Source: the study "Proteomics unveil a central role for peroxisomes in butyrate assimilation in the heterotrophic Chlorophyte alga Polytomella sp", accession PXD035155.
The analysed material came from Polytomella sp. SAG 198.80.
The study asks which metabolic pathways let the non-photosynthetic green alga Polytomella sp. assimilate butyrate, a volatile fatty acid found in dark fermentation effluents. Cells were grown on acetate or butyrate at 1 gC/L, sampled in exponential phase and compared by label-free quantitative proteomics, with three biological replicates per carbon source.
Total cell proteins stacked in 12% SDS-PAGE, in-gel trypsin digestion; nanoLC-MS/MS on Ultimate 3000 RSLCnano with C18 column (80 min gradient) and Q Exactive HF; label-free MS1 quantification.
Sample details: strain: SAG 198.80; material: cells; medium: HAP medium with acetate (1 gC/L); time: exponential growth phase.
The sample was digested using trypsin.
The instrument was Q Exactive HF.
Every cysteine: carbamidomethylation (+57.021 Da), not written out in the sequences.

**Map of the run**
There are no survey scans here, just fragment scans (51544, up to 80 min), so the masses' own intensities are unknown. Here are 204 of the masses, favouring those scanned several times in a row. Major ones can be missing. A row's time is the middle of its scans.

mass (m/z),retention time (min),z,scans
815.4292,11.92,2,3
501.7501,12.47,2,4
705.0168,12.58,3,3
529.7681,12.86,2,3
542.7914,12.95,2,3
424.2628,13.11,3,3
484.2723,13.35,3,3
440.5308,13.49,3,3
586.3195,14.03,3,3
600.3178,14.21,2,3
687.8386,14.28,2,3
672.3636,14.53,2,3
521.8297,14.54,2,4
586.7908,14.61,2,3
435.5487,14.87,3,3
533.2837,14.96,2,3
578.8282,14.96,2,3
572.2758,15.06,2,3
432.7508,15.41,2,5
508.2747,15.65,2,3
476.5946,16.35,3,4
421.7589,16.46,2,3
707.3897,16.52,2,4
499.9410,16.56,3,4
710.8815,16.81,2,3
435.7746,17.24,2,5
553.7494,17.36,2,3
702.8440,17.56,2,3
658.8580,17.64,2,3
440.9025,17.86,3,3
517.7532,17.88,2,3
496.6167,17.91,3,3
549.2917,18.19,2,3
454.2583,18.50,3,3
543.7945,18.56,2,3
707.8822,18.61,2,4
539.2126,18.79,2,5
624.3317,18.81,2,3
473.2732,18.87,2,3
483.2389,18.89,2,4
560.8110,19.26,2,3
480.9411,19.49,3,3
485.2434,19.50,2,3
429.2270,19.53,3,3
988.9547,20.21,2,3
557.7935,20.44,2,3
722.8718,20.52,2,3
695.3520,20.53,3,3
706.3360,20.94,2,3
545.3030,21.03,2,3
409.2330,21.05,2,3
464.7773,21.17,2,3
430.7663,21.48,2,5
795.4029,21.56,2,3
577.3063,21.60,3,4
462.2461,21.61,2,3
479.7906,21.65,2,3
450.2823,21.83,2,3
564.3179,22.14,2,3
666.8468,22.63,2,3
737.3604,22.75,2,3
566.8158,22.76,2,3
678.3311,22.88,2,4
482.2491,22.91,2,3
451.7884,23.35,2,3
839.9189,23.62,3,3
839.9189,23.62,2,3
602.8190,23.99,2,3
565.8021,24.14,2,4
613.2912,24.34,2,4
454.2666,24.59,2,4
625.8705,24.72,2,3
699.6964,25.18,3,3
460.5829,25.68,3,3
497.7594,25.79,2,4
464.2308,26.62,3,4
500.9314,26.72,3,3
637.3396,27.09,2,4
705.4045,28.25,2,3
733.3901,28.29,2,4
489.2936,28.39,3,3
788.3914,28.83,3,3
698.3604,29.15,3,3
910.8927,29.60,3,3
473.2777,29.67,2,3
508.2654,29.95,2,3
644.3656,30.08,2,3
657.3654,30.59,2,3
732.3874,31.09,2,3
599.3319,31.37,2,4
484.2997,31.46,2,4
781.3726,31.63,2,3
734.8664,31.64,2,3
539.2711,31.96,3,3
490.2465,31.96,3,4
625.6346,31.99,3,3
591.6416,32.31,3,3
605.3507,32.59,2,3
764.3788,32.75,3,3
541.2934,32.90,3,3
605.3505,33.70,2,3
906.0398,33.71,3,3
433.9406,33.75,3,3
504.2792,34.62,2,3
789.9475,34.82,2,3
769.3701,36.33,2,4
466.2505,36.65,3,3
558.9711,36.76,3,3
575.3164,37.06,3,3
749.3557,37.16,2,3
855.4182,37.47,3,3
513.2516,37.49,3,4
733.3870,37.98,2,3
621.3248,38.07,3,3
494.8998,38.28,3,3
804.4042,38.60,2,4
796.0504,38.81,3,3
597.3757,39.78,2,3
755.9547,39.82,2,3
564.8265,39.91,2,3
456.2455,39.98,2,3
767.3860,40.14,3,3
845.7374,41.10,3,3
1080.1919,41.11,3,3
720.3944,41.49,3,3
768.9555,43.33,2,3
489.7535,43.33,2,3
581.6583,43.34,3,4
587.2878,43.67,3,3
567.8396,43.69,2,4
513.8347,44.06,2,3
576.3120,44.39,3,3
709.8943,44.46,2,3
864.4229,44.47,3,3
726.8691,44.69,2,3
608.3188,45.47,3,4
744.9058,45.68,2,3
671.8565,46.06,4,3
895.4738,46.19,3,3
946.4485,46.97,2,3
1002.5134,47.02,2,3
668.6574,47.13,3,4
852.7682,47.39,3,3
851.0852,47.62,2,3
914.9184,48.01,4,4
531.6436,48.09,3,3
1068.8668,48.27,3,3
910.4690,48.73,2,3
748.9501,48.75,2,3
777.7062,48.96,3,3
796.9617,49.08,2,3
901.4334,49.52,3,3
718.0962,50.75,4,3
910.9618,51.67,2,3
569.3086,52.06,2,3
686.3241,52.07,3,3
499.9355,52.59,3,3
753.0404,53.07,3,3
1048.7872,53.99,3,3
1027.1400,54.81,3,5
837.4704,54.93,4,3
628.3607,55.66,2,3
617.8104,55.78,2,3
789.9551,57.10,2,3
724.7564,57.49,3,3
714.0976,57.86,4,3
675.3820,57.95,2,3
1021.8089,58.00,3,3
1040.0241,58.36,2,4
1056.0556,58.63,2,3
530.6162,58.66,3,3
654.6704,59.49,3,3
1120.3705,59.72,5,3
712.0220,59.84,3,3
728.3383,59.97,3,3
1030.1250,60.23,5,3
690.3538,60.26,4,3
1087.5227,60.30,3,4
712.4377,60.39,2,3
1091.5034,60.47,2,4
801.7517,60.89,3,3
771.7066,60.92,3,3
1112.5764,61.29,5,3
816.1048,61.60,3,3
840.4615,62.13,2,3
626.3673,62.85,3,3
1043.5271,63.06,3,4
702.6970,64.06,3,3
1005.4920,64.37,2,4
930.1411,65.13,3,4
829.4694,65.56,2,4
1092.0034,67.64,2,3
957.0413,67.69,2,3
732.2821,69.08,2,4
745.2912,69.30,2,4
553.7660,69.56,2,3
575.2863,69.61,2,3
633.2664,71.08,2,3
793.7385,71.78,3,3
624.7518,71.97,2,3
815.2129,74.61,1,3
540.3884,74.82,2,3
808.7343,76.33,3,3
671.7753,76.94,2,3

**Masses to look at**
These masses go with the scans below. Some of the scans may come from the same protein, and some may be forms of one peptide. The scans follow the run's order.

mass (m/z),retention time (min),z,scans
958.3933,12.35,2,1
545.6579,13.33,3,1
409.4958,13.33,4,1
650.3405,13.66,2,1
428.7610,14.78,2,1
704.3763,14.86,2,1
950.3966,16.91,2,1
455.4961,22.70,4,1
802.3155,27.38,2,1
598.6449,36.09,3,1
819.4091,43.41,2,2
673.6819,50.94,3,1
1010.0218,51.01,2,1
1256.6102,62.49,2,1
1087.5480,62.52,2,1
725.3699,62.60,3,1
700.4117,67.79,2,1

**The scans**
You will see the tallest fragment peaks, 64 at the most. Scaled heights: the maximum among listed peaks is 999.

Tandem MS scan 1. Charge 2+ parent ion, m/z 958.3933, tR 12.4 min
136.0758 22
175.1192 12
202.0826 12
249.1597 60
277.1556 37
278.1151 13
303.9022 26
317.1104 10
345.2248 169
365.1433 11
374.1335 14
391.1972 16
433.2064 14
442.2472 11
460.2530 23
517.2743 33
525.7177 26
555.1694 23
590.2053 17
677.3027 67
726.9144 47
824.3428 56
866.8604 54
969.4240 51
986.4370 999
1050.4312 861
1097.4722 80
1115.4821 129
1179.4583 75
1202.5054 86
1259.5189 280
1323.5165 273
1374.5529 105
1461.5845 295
Peak annotations:
| m/z | ion |
|---|---|
| 175.1192 | y(1) +R |
| 345.2248 | y(3) +GI |
| 460.2530 | y(4) +N(+0.98) |
| 517.2743 | y(5) +G |
| 677.3027 | y(6) +C |
| 824.3428 | y(7) +M(+15.99) |
| 1050.4312 | y(9) +PE |
| 525.7177 | y(9)^2+ |
| 1179.4583 | y(10) +E |
| 1323.5165 | y(12) +GS |
| 277.1556 | b(2) +IY |
| 391.1972 | b(3) +N |
| 986.4370 | y(9)-64 |
| 1115.4821 | y(10)-64 |
| 1202.5054 | y(11)-64 |
| 1374.5529 | y(13)-64 |
| 1461.5845 | y(14)-64 |
| 249.1597 | a(2) |
| 202.0826 | int NS |
| 278.1151 | int YN |
| 317.1104 | int NSD |
| 365.1433 | int YNS |
| 374.1335 | int NSDG |
| 136.0758 | imm. Y |
ID: IYNSDGSEPEM(+15.99)CGN(+0.98)GIR (0.99)
Protein: diaminopimelate epimerase (PPAR00522_LOCUS17895, A0A7S0VFM3, Polytomella parva)

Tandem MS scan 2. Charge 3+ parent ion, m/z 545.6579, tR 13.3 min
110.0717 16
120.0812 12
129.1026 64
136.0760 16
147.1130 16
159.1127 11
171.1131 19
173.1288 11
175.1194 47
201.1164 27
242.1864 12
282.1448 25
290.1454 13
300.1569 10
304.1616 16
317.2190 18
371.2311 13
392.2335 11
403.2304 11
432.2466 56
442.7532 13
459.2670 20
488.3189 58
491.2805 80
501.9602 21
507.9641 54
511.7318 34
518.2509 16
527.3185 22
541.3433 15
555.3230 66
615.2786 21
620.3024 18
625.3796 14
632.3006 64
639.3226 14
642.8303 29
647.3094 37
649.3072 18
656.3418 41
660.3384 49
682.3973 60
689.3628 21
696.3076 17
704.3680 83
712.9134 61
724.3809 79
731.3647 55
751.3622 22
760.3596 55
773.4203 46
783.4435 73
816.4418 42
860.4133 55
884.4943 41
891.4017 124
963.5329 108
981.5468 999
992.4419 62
Peak annotations:
| m/z | ion |
|---|---|
| 175.1194 | y(1) +R |
| 488.3189 | y(4) +TVL |
| 625.3796 | y(5) +H |
| 682.3973 | y(6) +G |
| 783.4435 | y(7) +T |
| 392.2335 | y(7)^2+ |
| 884.4943 | y(8) +T |
| 442.7532 | y(8)^2+ |
| 981.5468 | y(9) +P |
| 491.2805 | y(9)^2+ |
| 555.3230 | y(10)^2+ +K |
| 712.9134 | y(13)^2+ +TTL |
| 507.9641 | y(14)^3+ +P |
| 963.5329 | y(9)-18 |
| 242.1864 | int LK |
| 282.1448 | int PTT-18 |
| 300.1569 | int PTT |
| 110.0717 | imm. H |
ID: IPTTLKPTTGHTVLR (0.99)
Protein: diaminopimelate epimerase (PPAR00522_LOCUS17895, A0A7S0VFM3, Polytomella parva)

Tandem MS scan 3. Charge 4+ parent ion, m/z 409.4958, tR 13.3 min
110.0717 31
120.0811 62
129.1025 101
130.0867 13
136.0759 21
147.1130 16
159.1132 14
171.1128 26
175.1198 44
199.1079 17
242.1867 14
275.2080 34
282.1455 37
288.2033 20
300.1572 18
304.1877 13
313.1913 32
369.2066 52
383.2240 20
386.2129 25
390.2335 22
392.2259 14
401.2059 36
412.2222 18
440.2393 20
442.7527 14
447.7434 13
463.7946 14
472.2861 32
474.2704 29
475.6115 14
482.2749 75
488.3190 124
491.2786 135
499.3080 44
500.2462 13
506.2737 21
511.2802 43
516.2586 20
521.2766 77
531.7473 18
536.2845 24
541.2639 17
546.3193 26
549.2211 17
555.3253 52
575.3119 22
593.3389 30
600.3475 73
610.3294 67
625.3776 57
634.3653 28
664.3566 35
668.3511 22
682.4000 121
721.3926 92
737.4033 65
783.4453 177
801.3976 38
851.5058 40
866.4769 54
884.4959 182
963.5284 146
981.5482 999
The same neutral mass as scan 2, at another charge and at about the same time. Recurring here: that scan's y(6), y(7), y(7)^2+, y(8), y(8)^2+, y(9), y(9)^2+ and y(10)^2+.
Peak annotations:
| m/z | ion |
|---|---|
| 175.1198 | y(1) +R |
| 288.2033 | y(2) +L |
| 488.3190 | y(4) +TV |
| 625.3776 | y(5) +H |
| 313.1913 | y(5)^2+ |
| 682.4000 | y(6) +G |
| 783.4453 | y(7) +T |
| 392.2259 | y(7)^2+ |
| 884.4959 | y(8) +T |
| 442.7527 | y(8)^2+ |
| 981.5482 | y(9) +P |
| 491.2786 | y(9)^2+ |
| 555.3253 | y(10)^2+ +K |
| 475.6115 | y(13)^3+ +TTL |
| 383.2240 | b(11)^3+ |
| 304.1877 | y(5)-18^2+ |
| 866.4769 | y(8)-18 |
| 963.5284 | y(9)-18 |
| 482.2749 | y(9)-18^2+ |
| 546.3193 | y(10)-18^2+ |
| 171.1128 | int PT-28 |
| 199.1079 | int PT |
| 242.1867 | int LK |
| 282.1455 | int PTT-18 |
| 300.1572 | int PTT |
| 110.0717 | imm. H |
ID: IPTTLKPTTGHTVLR (0.99)
Protein: diaminopimelate epimerase (PPAR00522_LOCUS17895, A0A7S0VFM3, Polytomella parva)

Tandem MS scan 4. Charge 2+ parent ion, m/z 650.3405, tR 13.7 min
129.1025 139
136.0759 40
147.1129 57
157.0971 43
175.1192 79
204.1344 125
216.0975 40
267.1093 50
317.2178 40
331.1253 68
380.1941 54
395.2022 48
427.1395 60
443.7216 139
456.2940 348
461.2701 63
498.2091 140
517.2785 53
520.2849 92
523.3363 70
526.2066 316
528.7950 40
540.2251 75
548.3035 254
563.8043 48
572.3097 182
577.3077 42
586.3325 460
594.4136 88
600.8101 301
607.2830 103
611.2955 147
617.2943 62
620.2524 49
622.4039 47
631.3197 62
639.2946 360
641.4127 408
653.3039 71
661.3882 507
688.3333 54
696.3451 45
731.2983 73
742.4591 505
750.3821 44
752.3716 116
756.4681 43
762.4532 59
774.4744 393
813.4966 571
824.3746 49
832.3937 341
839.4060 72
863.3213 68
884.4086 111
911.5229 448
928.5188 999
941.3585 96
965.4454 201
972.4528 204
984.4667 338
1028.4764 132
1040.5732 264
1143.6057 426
Peak annotations: none
ID: not identified

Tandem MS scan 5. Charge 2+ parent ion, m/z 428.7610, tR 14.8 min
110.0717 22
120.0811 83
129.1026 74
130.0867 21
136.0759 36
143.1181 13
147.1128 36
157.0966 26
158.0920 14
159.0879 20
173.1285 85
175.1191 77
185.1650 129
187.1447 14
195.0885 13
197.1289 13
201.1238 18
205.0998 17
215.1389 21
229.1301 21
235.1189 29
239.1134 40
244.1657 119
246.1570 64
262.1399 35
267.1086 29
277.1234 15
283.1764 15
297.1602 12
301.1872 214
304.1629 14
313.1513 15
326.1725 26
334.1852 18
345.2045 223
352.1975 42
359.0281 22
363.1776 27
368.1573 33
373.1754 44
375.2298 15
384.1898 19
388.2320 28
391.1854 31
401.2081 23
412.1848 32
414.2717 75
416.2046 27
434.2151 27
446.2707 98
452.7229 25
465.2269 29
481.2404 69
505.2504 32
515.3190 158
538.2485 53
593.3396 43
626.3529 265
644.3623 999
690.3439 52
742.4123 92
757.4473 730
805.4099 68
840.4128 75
Peak annotations:
| m/z | ion |
|---|---|
| 147.1128 | y(1) +K |
| 244.1657 | y(2) +P |
| 301.1872 | y(3) +G |
| 414.2717 | y(4) +L |
| 515.3190 | y(5) +T |
| 644.3623 | y(6) +E |
| 757.4473 | y(7) +L |
| 129.1026 | y(1)-18 |
| 130.0867 | y(1)-17 |
| 283.1764 | y(3)-18 |
| 626.3529 | y(6)-18 |
| 185.1650 | a(2) |
| 187.1447 | int TL-28 |
| 197.1289 | int TL-18 |
| 215.1389 | int TL |
ID: VLETLGPK (0.99)
Protein: diaminopimelate epimerase (PPAR00522_LOCUS17895, A0A7S0VFM3, Polytomella parva)

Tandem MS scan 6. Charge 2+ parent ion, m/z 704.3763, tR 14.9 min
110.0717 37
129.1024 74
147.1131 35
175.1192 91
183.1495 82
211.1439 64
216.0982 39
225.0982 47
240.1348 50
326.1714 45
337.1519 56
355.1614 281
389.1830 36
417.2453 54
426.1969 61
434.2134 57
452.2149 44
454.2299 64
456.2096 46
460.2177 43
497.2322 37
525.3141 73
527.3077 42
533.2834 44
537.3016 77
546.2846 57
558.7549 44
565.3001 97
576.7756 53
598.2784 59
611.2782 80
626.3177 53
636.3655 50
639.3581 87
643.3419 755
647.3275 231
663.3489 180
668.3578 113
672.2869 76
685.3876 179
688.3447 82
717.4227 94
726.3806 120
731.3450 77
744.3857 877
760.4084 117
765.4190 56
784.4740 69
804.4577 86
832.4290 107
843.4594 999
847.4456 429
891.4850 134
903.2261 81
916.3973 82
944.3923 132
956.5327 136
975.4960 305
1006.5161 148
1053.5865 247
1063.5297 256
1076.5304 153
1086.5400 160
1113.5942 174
Peak annotations:
| m/z | ion |
|---|---|
| 147.1131 | y(1) +K |
| 417.2453 | y(4) +QAA |
| 546.2846 | y(5) +E |
| 643.3419 | y(6) +P |
| 744.3857 | y(7) +T |
| 843.4594 | y(8) +V |
| 956.5327 | y(9) +I |
| 1053.5865 | y(10) +P |
| 527.3077 | y(10)^2+ |
| 240.1348 | b(2) +(-17.03)-QK |
| 355.1614 | b(3) +D |
| 452.2149 | b(4) +P |
| 565.3001 | b(5) +I |
| 765.4190 | b(7) +VT |
| 129.1024 | y(1)-18 |
| 626.3177 | y(6)-17 |
| 726.3806 | y(7)-18 |
| 337.1519 | b(3)-18 |
| 537.3016 | a(5) |
| 183.1495 | int PI-28 |
| 211.1439 | int PI |
| 326.1714 | int DPI |
| 426.1969 | int PEQA |
| 456.2096 | int TPEQ |
ID: (-17.03)-QKDPIVTPEQAAK (0.99)
Protein: diaminopimelate epimerase (PPAR00522_LOCUS17895, A0A7S0VFM3, Polytomella parva)

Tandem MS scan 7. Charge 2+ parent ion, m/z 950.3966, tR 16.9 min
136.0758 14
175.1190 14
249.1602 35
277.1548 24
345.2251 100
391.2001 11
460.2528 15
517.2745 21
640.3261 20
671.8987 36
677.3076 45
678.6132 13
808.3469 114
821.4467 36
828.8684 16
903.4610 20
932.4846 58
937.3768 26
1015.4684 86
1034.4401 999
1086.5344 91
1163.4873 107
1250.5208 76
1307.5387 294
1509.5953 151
Against scan 1, the neutral mass is about 15.99 Da lighter. Recurring here: that scan's b(2), b(3), y(1), y(3), y(4), y(5) and y(6). Shifted by that mass: scan 1's y(7) to 808.3469, y(9) to 1034.4401, y(10) to 1163.4873, y(12) to 1307.5387.
Peak annotations:
| m/z | ion |
|---|---|
| 175.1190 | y(1) +R |
| 345.2251 | y(3) +GI |
| 460.2528 | y(4) +N(+0.98) |
| 517.2745 | y(5) +G |
| 677.3076 | y(6) +C |
| 808.3469 | y(7) +M |
| 937.3768 | y(8) +E |
| 1034.4401 | y(9) +P |
| 1163.4873 | y(10) +E |
| 1250.5208 | y(11) +S |
| 1307.5387 | y(12) +G |
| 1509.5953 | y(14) +SD |
| 277.1548 | b(2) +IY |
| 391.2001 | b(3) +N |
| 249.1602 | a(2) |
| 136.0758 | imm. Y |
ID: IYNSDGSEPEMCGN(+0.98)GIR (0.99)
Protein: diaminopimelate epimerase (PPAR00522_LOCUS17895, A0A7S0VFM3, Polytomella parva)

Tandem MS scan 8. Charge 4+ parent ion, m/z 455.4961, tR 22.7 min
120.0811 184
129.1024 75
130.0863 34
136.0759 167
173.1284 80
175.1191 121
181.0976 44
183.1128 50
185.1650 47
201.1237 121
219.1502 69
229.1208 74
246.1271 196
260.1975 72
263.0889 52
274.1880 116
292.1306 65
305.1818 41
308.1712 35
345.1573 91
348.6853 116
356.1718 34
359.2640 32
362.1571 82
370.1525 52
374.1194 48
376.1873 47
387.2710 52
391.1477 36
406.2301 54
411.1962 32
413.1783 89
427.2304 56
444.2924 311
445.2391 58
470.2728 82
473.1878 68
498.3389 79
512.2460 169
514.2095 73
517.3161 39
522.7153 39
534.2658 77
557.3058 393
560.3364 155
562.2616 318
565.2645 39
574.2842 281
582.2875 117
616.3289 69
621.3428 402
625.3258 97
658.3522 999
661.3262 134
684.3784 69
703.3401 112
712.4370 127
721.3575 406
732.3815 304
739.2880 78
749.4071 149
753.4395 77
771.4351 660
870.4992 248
Peak annotations:
| m/z | ion |
|---|---|
| 470.2728 | y(4) |
| 557.3058 | y(5) +S |
| 658.3522 | y(6) +T |
| 771.4351 | y(7) +I |
| 870.4992 | y(8) +V |
| 445.2391 | b(4) |
| 574.2842 | b(5) +E |
| 721.3575 | b(6) +F |
| 129.1024 | y(1)-18 |
| 130.0863 | y(1)-17 |
| 427.2304 | b(4)-18 |
| 703.3401 | b(6)-18 |
| 201.1237 | int VE-28 |
| 229.1208 | int VE |
| 376.1873 | int EFV |
| 411.1962 | int SSHV |
| 413.1783 | int TSSH |
| 120.0811 | imm. F |
ID: KTNTEFVEVITSSHVK (0.99)
Protein: diaminopimelate epimerase (PPAR00522_LOCUS17895, A0A7S0VFM3, Polytomella parva)

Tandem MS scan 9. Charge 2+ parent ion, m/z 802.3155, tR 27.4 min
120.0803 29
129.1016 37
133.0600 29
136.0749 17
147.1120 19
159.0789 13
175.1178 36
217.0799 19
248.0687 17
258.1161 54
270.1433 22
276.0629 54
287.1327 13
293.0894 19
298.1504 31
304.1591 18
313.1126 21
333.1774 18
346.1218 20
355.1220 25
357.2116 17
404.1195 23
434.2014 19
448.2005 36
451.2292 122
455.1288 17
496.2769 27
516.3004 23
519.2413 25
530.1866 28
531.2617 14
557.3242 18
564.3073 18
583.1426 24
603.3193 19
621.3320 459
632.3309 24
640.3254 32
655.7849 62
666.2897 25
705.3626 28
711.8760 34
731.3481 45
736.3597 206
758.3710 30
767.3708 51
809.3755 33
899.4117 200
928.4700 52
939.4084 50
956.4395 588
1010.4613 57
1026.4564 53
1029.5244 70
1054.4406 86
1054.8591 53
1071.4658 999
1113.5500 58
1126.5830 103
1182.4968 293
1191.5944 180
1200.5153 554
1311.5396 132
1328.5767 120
Peak annotations:
| m/z | ion |
|---|---|
| 175.1178 | y(1) +R |
| 304.1591 | y(2) +E |
| 451.2292 | y(3) +F |
| 564.3073 | y(4) +I |
| 621.3320 | y(5) +G |
| 736.3597 | y(6) +D |
| 899.4117 | y(7) +Y |
| 956.4395 | y(8) +G |
| 1071.4658 | y(9) +N(+0.98) |
| 1200.5153 | y(10) +E |
| 1328.5767 | y(11) +Q |
| 276.0629 | b(2) +DC |
| 404.1195 | b(3) +Q |
| 287.1327 | y(2)-17 |
| 434.2014 | y(3)-17 |
| 603.3193 | y(5)-18 |
| 939.4084 | y(8)-17 |
| 1054.4406 | y(9)-17 |
| 1182.4968 | y(10)-18 |
| 1311.5396 | y(11)-17 |
| 655.7849 | y(11)-18^2+ |
| 248.0687 | a(2) |
| 120.0803 | imm. F |
| 136.0749 | imm. Y |
ID: DCQEN(+0.98)GYDGIFER (0.99)
Protein: Uncharacterized protein (PPAR00522_LOCUS66, A0A7S0UM08, Polytomella parva)

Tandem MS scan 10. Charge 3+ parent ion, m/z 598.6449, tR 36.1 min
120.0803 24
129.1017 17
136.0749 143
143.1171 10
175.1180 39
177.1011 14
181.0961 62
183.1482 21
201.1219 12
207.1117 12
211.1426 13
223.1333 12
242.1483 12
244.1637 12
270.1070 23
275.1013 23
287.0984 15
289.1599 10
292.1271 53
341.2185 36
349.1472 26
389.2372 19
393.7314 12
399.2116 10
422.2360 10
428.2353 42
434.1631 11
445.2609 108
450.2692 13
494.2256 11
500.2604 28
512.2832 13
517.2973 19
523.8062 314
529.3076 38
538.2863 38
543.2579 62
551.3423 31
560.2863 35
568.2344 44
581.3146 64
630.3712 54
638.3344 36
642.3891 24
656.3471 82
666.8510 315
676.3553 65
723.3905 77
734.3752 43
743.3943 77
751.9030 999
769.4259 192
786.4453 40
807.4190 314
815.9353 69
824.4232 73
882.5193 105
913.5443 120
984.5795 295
Peak annotations:
| m/z | ion |
|---|---|
| 175.1180 | y(1) +R |
| 445.2609 | y(3) +NR |
| 223.1333 | y(3)^2+ |
| 560.2863 | y(4) +D |
| 786.4453 | y(6) +LI |
| 393.7314 | y(6)^2+ |
| 450.2692 | y(7)^2+ +I |
| 523.8062 | y(8)^2+ +F |
| 581.3146 | y(9)^2+ +D |
| 638.3344 | y(10)^2+ +N |
| 666.8510 | y(11)^2+ +G |
| 723.3905 | y(12)^2+ +L |
| 751.9030 | y(13)^2+ +G |
| 815.9353 | y(14)^2+ +Q |
| 292.1271 | b(2) +YQ |
| 349.1472 | b(3) +G |
| 428.2353 | y(3)-17 |
| 543.2579 | y(4)-17 |
| 656.3471 | y(5)-17 |
| 769.4259 | y(6)-17 |
| 882.5193 | y(7)-17 |
| 743.3943 | y(13)-17^2+ |
| 807.4190 | y(14)-17^2+ |
| 275.1013 | b(2)-17 |
| 287.0984 | int GND |
| 434.1631 | int GNDF |
| 120.0803 | imm. F |
| 136.0749 | imm. Y |
ID: YQGLGNDFILIDNRR (0.99)
Protein: diaminopimelate epimerase (PPAR00522_LOCUS17895, A0A7S0VFM3, Polytomella parva)

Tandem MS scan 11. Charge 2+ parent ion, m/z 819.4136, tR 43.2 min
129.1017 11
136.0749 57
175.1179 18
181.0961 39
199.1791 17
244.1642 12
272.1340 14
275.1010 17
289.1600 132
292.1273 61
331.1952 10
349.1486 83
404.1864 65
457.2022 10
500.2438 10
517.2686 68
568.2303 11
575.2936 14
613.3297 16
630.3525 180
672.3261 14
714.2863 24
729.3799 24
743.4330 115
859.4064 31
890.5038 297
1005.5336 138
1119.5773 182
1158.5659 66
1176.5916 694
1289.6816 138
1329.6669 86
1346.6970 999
Against scan 10, the neutral mass is about 156.10 Da lighter. The peaks in common include scan 10's b(2), b(3) and y(1). Shifted by that mass: that scan's y(3) to 289.1600 (y(2) here), y(4) to 404.1864 (y(3) here), y(6) to 630.3525 (y(5) here).
Peak annotations:
| m/z | ion |
|---|---|
| 175.1179 | y(1) +R |
| 289.1600 | y(2) +N |
| 404.1864 | y(3) +D |
| 517.2686 | y(4) +I |
| 630.3525 | y(5) +L |
| 743.4330 | y(6) +I |
| 890.5038 | y(7) +F |
| 1005.5336 | y(8) +D |
| 1119.5773 | y(9) +N |
| 1176.5916 | y(10) +G |
| 1289.6816 | y(11) +L |
| 1346.6970 | y(12) +G |
| 292.1273 | b(2) +YQ |
| 349.1486 | b(3) +G |
| 272.1340 | y(2)-17 |
| 500.2438 | y(4)-17 |
| 613.3297 | y(5)-17 |
| 1329.6669 | y(12)-17 |
| 275.1010 | b(2)-17 |
| 136.0749 | imm. Y |
ID: YQGLGNDFILIDNR (0.99)
Protein: diaminopimelate epimerase (PPAR00522_LOCUS17895, A0A7S0VFM3, Polytomella parva)

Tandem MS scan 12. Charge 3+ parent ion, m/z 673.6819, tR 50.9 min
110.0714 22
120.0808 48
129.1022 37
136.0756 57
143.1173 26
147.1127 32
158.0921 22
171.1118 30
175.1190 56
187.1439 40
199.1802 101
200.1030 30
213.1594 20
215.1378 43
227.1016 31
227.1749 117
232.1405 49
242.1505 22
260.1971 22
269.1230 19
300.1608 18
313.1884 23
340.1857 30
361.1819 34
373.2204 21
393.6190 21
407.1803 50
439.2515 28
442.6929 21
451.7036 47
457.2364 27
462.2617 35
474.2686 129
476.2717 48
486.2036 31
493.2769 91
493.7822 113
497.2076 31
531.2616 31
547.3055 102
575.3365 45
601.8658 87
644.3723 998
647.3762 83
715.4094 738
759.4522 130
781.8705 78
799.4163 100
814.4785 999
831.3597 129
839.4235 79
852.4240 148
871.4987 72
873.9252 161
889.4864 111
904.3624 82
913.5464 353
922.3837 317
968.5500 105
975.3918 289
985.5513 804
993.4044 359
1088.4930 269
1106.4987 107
Peak annotations:
| m/z | ion |
|---|---|
| 175.1190 | y(1) +R |
| 232.1405 | y(2) +G |
| 361.1819 | y(3) +E |
| 474.2686 | y(4) +L |
| 644.3723 | y(6) +GI |
| 715.4094 | y(7) +A |
| 814.4785 | y(8) +V |
| 913.5464 | y(9) +V |
| 215.1378 | b(2) +TL |
| 922.3837 | b(9) |
| 993.4044 | b(10) +A |
| 1106.4987 | b(11) +L |
| 158.0921 | y(1)-17 |
| 457.2364 | y(4)-17 |
| 904.3624 | b(9)-18 |
| 1088.4930 | b(11)-18 |
| 187.1439 | a(2) |
| 143.1173 | int VA-28 |
| 171.1118 | int VA |
| 199.1802 | int IL-28 |
| 213.1594 | int LV |
| 227.1749 | int IL |
| 242.1505 | int AGI |
ID: TLACGTGTCALVVAGILEGR (0.99)
Protein: diaminopimelate epimerase (PPAR00522_LOCUS17895, A0A7S0VFM3, Polytomella parva)

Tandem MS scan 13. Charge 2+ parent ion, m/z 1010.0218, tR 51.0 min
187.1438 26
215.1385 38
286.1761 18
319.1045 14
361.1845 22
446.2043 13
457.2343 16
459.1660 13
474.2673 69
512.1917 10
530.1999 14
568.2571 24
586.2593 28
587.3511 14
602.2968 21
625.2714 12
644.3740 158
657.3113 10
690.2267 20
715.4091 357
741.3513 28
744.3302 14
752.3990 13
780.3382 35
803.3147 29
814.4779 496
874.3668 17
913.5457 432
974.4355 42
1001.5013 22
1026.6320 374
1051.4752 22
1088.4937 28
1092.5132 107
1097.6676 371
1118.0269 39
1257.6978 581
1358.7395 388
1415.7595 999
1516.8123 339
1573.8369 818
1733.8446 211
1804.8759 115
Same neutral mass as scan 12, at another charge and at about the same time. Shared peaks include scan 12's b(2), y(3), y(4), y(6), y(7), y(8) and y(9).
Peak annotations:
| m/z | ion |
|---|---|
| 361.1845 | y(3) +EGR |
| 474.2673 | y(4) +L |
| 587.3511 | y(5) +I |
| 644.3740 | y(6) +G |
| 715.4091 | y(7) +A |
| 814.4779 | y(8) +V |
| 913.5457 | y(9) +V |
| 1026.6320 | y(10) +L |
| 1097.6676 | y(11) +A |
| 1257.6978 | y(12) +C |
| 1358.7395 | y(13) +T |
| 1415.7595 | y(14) +G |
| 1516.8123 | y(15) +T |
| 1573.8369 | y(16) +G |
| 215.1385 | b(2) +TL |
| 286.1761 | b(3) +A |
| 446.2043 | b(4) +C |
| 586.2593 | b(6)-18 |
| 744.3302 | b(8)-18 |
| 1088.4937 | b(11)-18 |
| 187.1438 | a(2) |
| 1001.5013 | parent-17^2+ |
| 319.1045 | int CGT |
ID: TLACGTGTCALVVAGILEGR (0.99)
Protein: diaminopimelate epimerase (PPAR00522_LOCUS17895, A0A7S0VFM3, Polytomella parva)

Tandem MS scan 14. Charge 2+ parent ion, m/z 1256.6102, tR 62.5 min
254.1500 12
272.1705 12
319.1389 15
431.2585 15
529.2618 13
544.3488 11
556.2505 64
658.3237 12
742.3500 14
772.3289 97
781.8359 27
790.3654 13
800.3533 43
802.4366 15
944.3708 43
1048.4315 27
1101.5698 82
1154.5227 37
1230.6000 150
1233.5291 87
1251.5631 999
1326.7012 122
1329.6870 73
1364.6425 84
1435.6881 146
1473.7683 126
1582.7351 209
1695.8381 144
Peak annotations:
| m/z | ion |
|---|---|
| 556.2505 | y(4) |
| 772.3289 | y(6) +TD |
| 944.3708 | y(8) +GD |
| 1154.5227 | y(10) +PI |
| 1251.5631 | y(11) +P |
| 1364.6425 | y(12) +L |
| 1435.6881 | y(13) +A |
| 1582.7351 | y(14) +F |
| 1695.8381 | y(15) +I |
| 319.1389 | b(3) +NFG |
| 800.3533 | b(9)-17 |
ID: NFGIGGDGVIFALPPIGDTDYSMR (0.90)
Protein: diaminopimelate epimerase (PPAR00522_LOCUS17895, A0A7S0VFM3, Polytomella parva)

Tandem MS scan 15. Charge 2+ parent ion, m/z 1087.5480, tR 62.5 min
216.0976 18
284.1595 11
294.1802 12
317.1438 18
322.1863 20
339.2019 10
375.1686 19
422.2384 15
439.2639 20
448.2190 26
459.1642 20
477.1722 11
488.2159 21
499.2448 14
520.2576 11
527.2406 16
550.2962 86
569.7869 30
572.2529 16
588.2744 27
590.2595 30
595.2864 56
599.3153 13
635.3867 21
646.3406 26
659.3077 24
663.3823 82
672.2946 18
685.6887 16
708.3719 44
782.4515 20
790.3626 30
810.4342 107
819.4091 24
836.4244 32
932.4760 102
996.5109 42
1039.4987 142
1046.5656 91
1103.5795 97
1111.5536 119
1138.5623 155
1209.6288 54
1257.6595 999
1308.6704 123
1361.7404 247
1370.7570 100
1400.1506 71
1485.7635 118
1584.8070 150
Peak annotations:
| m/z | ion |
|---|---|
| 448.2190 | y(3) +WDK |
| 595.2864 | y(4) +F |
| 708.3719 | y(5) +I |
| 836.4244 | y(6) +Q |
| 1046.5656 | y(8) +PL |
| 1103.5795 | y(9) +G |
| 1257.6595 | y(11) +PG |
| 1370.7570 | y(12) +L |
| 1485.7635 | y(13) +D |
| 216.0976 | b(2) +SQ |
| 317.1438 | b(3) +T |
| 477.1722 | b(4) +C |
| 590.2595 | b(5) +L |
| 819.4091 | y(6)-17 |
| 932.4760 | y(7)-17 |
| 459.1642 | b(4)-18 |
| 572.2529 | b(5)-18 |
| 672.2946 | b(6)-17 |
| 339.2019 | int PLQ |
| 375.1686 | int TCL |
| 422.2384 | int PGGPL |
| 488.2159 | int CLVD |
| 550.2962 | int PGGPLQ |
ID: SQTCLVDLPGGPLQIFWDK (0.99)
Protein: diaminopimelate epimerase (PPAR00522_LOCUS17895, A0A7S0VFM3, Polytomella parva)
Likely also present: IAEERPDVEVVAINDPFIDGEYMAYMFK, charge 3, m/z 1087.86; its peaks: y(2) 294.1802, b(5) 599.3153, y(6) 790.3626, b(9) 1039.4987, b(12) 1308.6704

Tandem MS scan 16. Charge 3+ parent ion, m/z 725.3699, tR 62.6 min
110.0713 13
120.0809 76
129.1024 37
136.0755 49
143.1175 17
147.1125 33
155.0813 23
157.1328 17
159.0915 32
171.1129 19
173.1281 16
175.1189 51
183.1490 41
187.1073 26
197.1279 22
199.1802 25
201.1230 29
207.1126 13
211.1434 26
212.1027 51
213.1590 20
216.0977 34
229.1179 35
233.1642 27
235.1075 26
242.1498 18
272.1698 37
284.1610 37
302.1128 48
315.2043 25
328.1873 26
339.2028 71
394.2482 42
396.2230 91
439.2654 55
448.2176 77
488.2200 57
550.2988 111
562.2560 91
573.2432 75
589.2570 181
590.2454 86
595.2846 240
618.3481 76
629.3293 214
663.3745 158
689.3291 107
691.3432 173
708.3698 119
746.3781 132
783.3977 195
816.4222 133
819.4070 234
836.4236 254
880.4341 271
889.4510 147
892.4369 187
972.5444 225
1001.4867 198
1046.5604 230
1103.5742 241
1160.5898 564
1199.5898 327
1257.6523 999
Same neutral mass as scan 15, in a different charge state and at about the same time. The peaks in common include that scan's b(5), y(3), y(4), y(5), y(6), y(8), y(9) and y(11).
Peak annotations:
| m/z | ion |
|---|---|
| 147.1125 | y(1) +K |
| 448.2176 | y(3) +WD |
| 595.2846 | y(4) +F |
| 708.3698 | y(5) +I |
| 836.4236 | y(6) +Q |
| 1046.5604 | y(8) +PL |
| 1103.5742 | y(9) +G |
| 1160.5898 | y(10) +G |
| 1257.6523 | y(11) +P |
| 629.3293 | y(11)^2+ |
| 216.0977 | b(2) +SQ |
| 590.2454 | b(5) +TCL |
| 689.3291 | b(6) +V |
| 129.1024 | y(1)-18 |
| 691.3432 | y(5)-17 |
| 819.4070 | y(6)-17 |
| 155.0813 | int PG |
| 183.1490 | int LP-28 |
| 201.1230 | int DL-28 |
| 211.1434 | int LP |
| 212.1027 | int PGG |
| 213.1590 | int LV |
| 229.1179 | int DL |
| 242.1498 | int LQ |
| 302.1128 | int WD |
| 328.1873 | int LVD |
| 339.2028 | int PLQ |
| 396.2230 | int GPLQ |
| 550.2988 | int PGGPLQ |
| 120.0809 | imm. F |
| 159.0915 | imm. W |
ID: SQTCLVDLPGGPLQIFWDK (0.99)
Protein: diaminopimelate epimerase (PPAR00522_LOCUS17895, A0A7S0VFM3, Polytomella parva)

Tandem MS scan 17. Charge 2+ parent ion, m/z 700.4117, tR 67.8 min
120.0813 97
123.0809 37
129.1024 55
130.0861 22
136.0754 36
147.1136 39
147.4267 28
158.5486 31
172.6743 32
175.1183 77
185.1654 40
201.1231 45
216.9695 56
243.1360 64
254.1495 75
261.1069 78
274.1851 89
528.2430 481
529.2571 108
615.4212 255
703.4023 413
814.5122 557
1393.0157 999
Peak annotations: none
ID: no confident match

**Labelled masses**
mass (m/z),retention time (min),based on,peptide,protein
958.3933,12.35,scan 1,IYNSDGSEPEM(+15.99)CGN(+0.98)GIR,diaminopimelate epimerase (A0A7S0VFM3)
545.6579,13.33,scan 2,IPTTLKPTTGHTVLR,diaminopimelate epimerase (A0A7S0VFM3)
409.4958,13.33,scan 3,IPTTLKPTTGHTVLR,diaminopimelate epimerase (A0A7S0VFM3)
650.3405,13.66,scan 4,unknown,-
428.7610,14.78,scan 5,VLETLGPK,diaminopimelate epimerase (A0A7S0VFM3)
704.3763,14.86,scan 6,(-17.03)-QKDPIVTPEQAAK,diaminopimelate epimerase (A0A7S0VFM3)
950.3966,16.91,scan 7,IYNSDGSEPEMCGN(+0.98)GIR,diaminopimelate epimerase (A0A7S0VFM3)
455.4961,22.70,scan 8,KTNTEFVEVITSSHVK,diaminopimelate epimerase (A0A7S0VFM3)
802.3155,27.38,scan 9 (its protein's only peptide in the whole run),DCQEN(+0.98)GYDGIFER,Uncharacterized protein (A0A7S0UM08) (rests on one peptide)
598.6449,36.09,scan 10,YQGLGNDFILIDNRR,diaminopimelate epimerase (A0A7S0VFM3)
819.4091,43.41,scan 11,YQGLGNDFILIDNR,diaminopimelate epimerase (A0A7S0VFM3)
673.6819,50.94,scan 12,TLACGTGTCALVVAGILEGR,diaminopimelate epimerase (A0A7S0VFM3)
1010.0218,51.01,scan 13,TLACGTGTCALVVAGILEGR,diaminopimelate epimerase (A0A7S0VFM3)
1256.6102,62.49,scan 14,NFGIGGDGVIFALPPIGDTDYSMR,diaminopimelate epimerase (A0A7S0VFM3)
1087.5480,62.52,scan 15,SQTCLVDLPGGPLQIFWDK,diaminopimelate epimerase (A0A7S0VFM3)
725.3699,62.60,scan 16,SQTCLVDLPGGPLQIFWDK,diaminopimelate epimerase (A0A7S0VFM3)
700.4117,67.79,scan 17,unknown,-

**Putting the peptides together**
- Scans 1, 2, 3, 5, 6, 7, 8, 10, 11, 12, 13, 14, 15 and 16: 10 peptides of diaminopimelate epimerase (PPAR00522_LOCUS17895, A0A7S0VFM3, Polytomella parva). These scans cover residues 33-60, 65-105, 155-169, 209-216, 226-241, 252-271 and 275-293 of its 314 residues.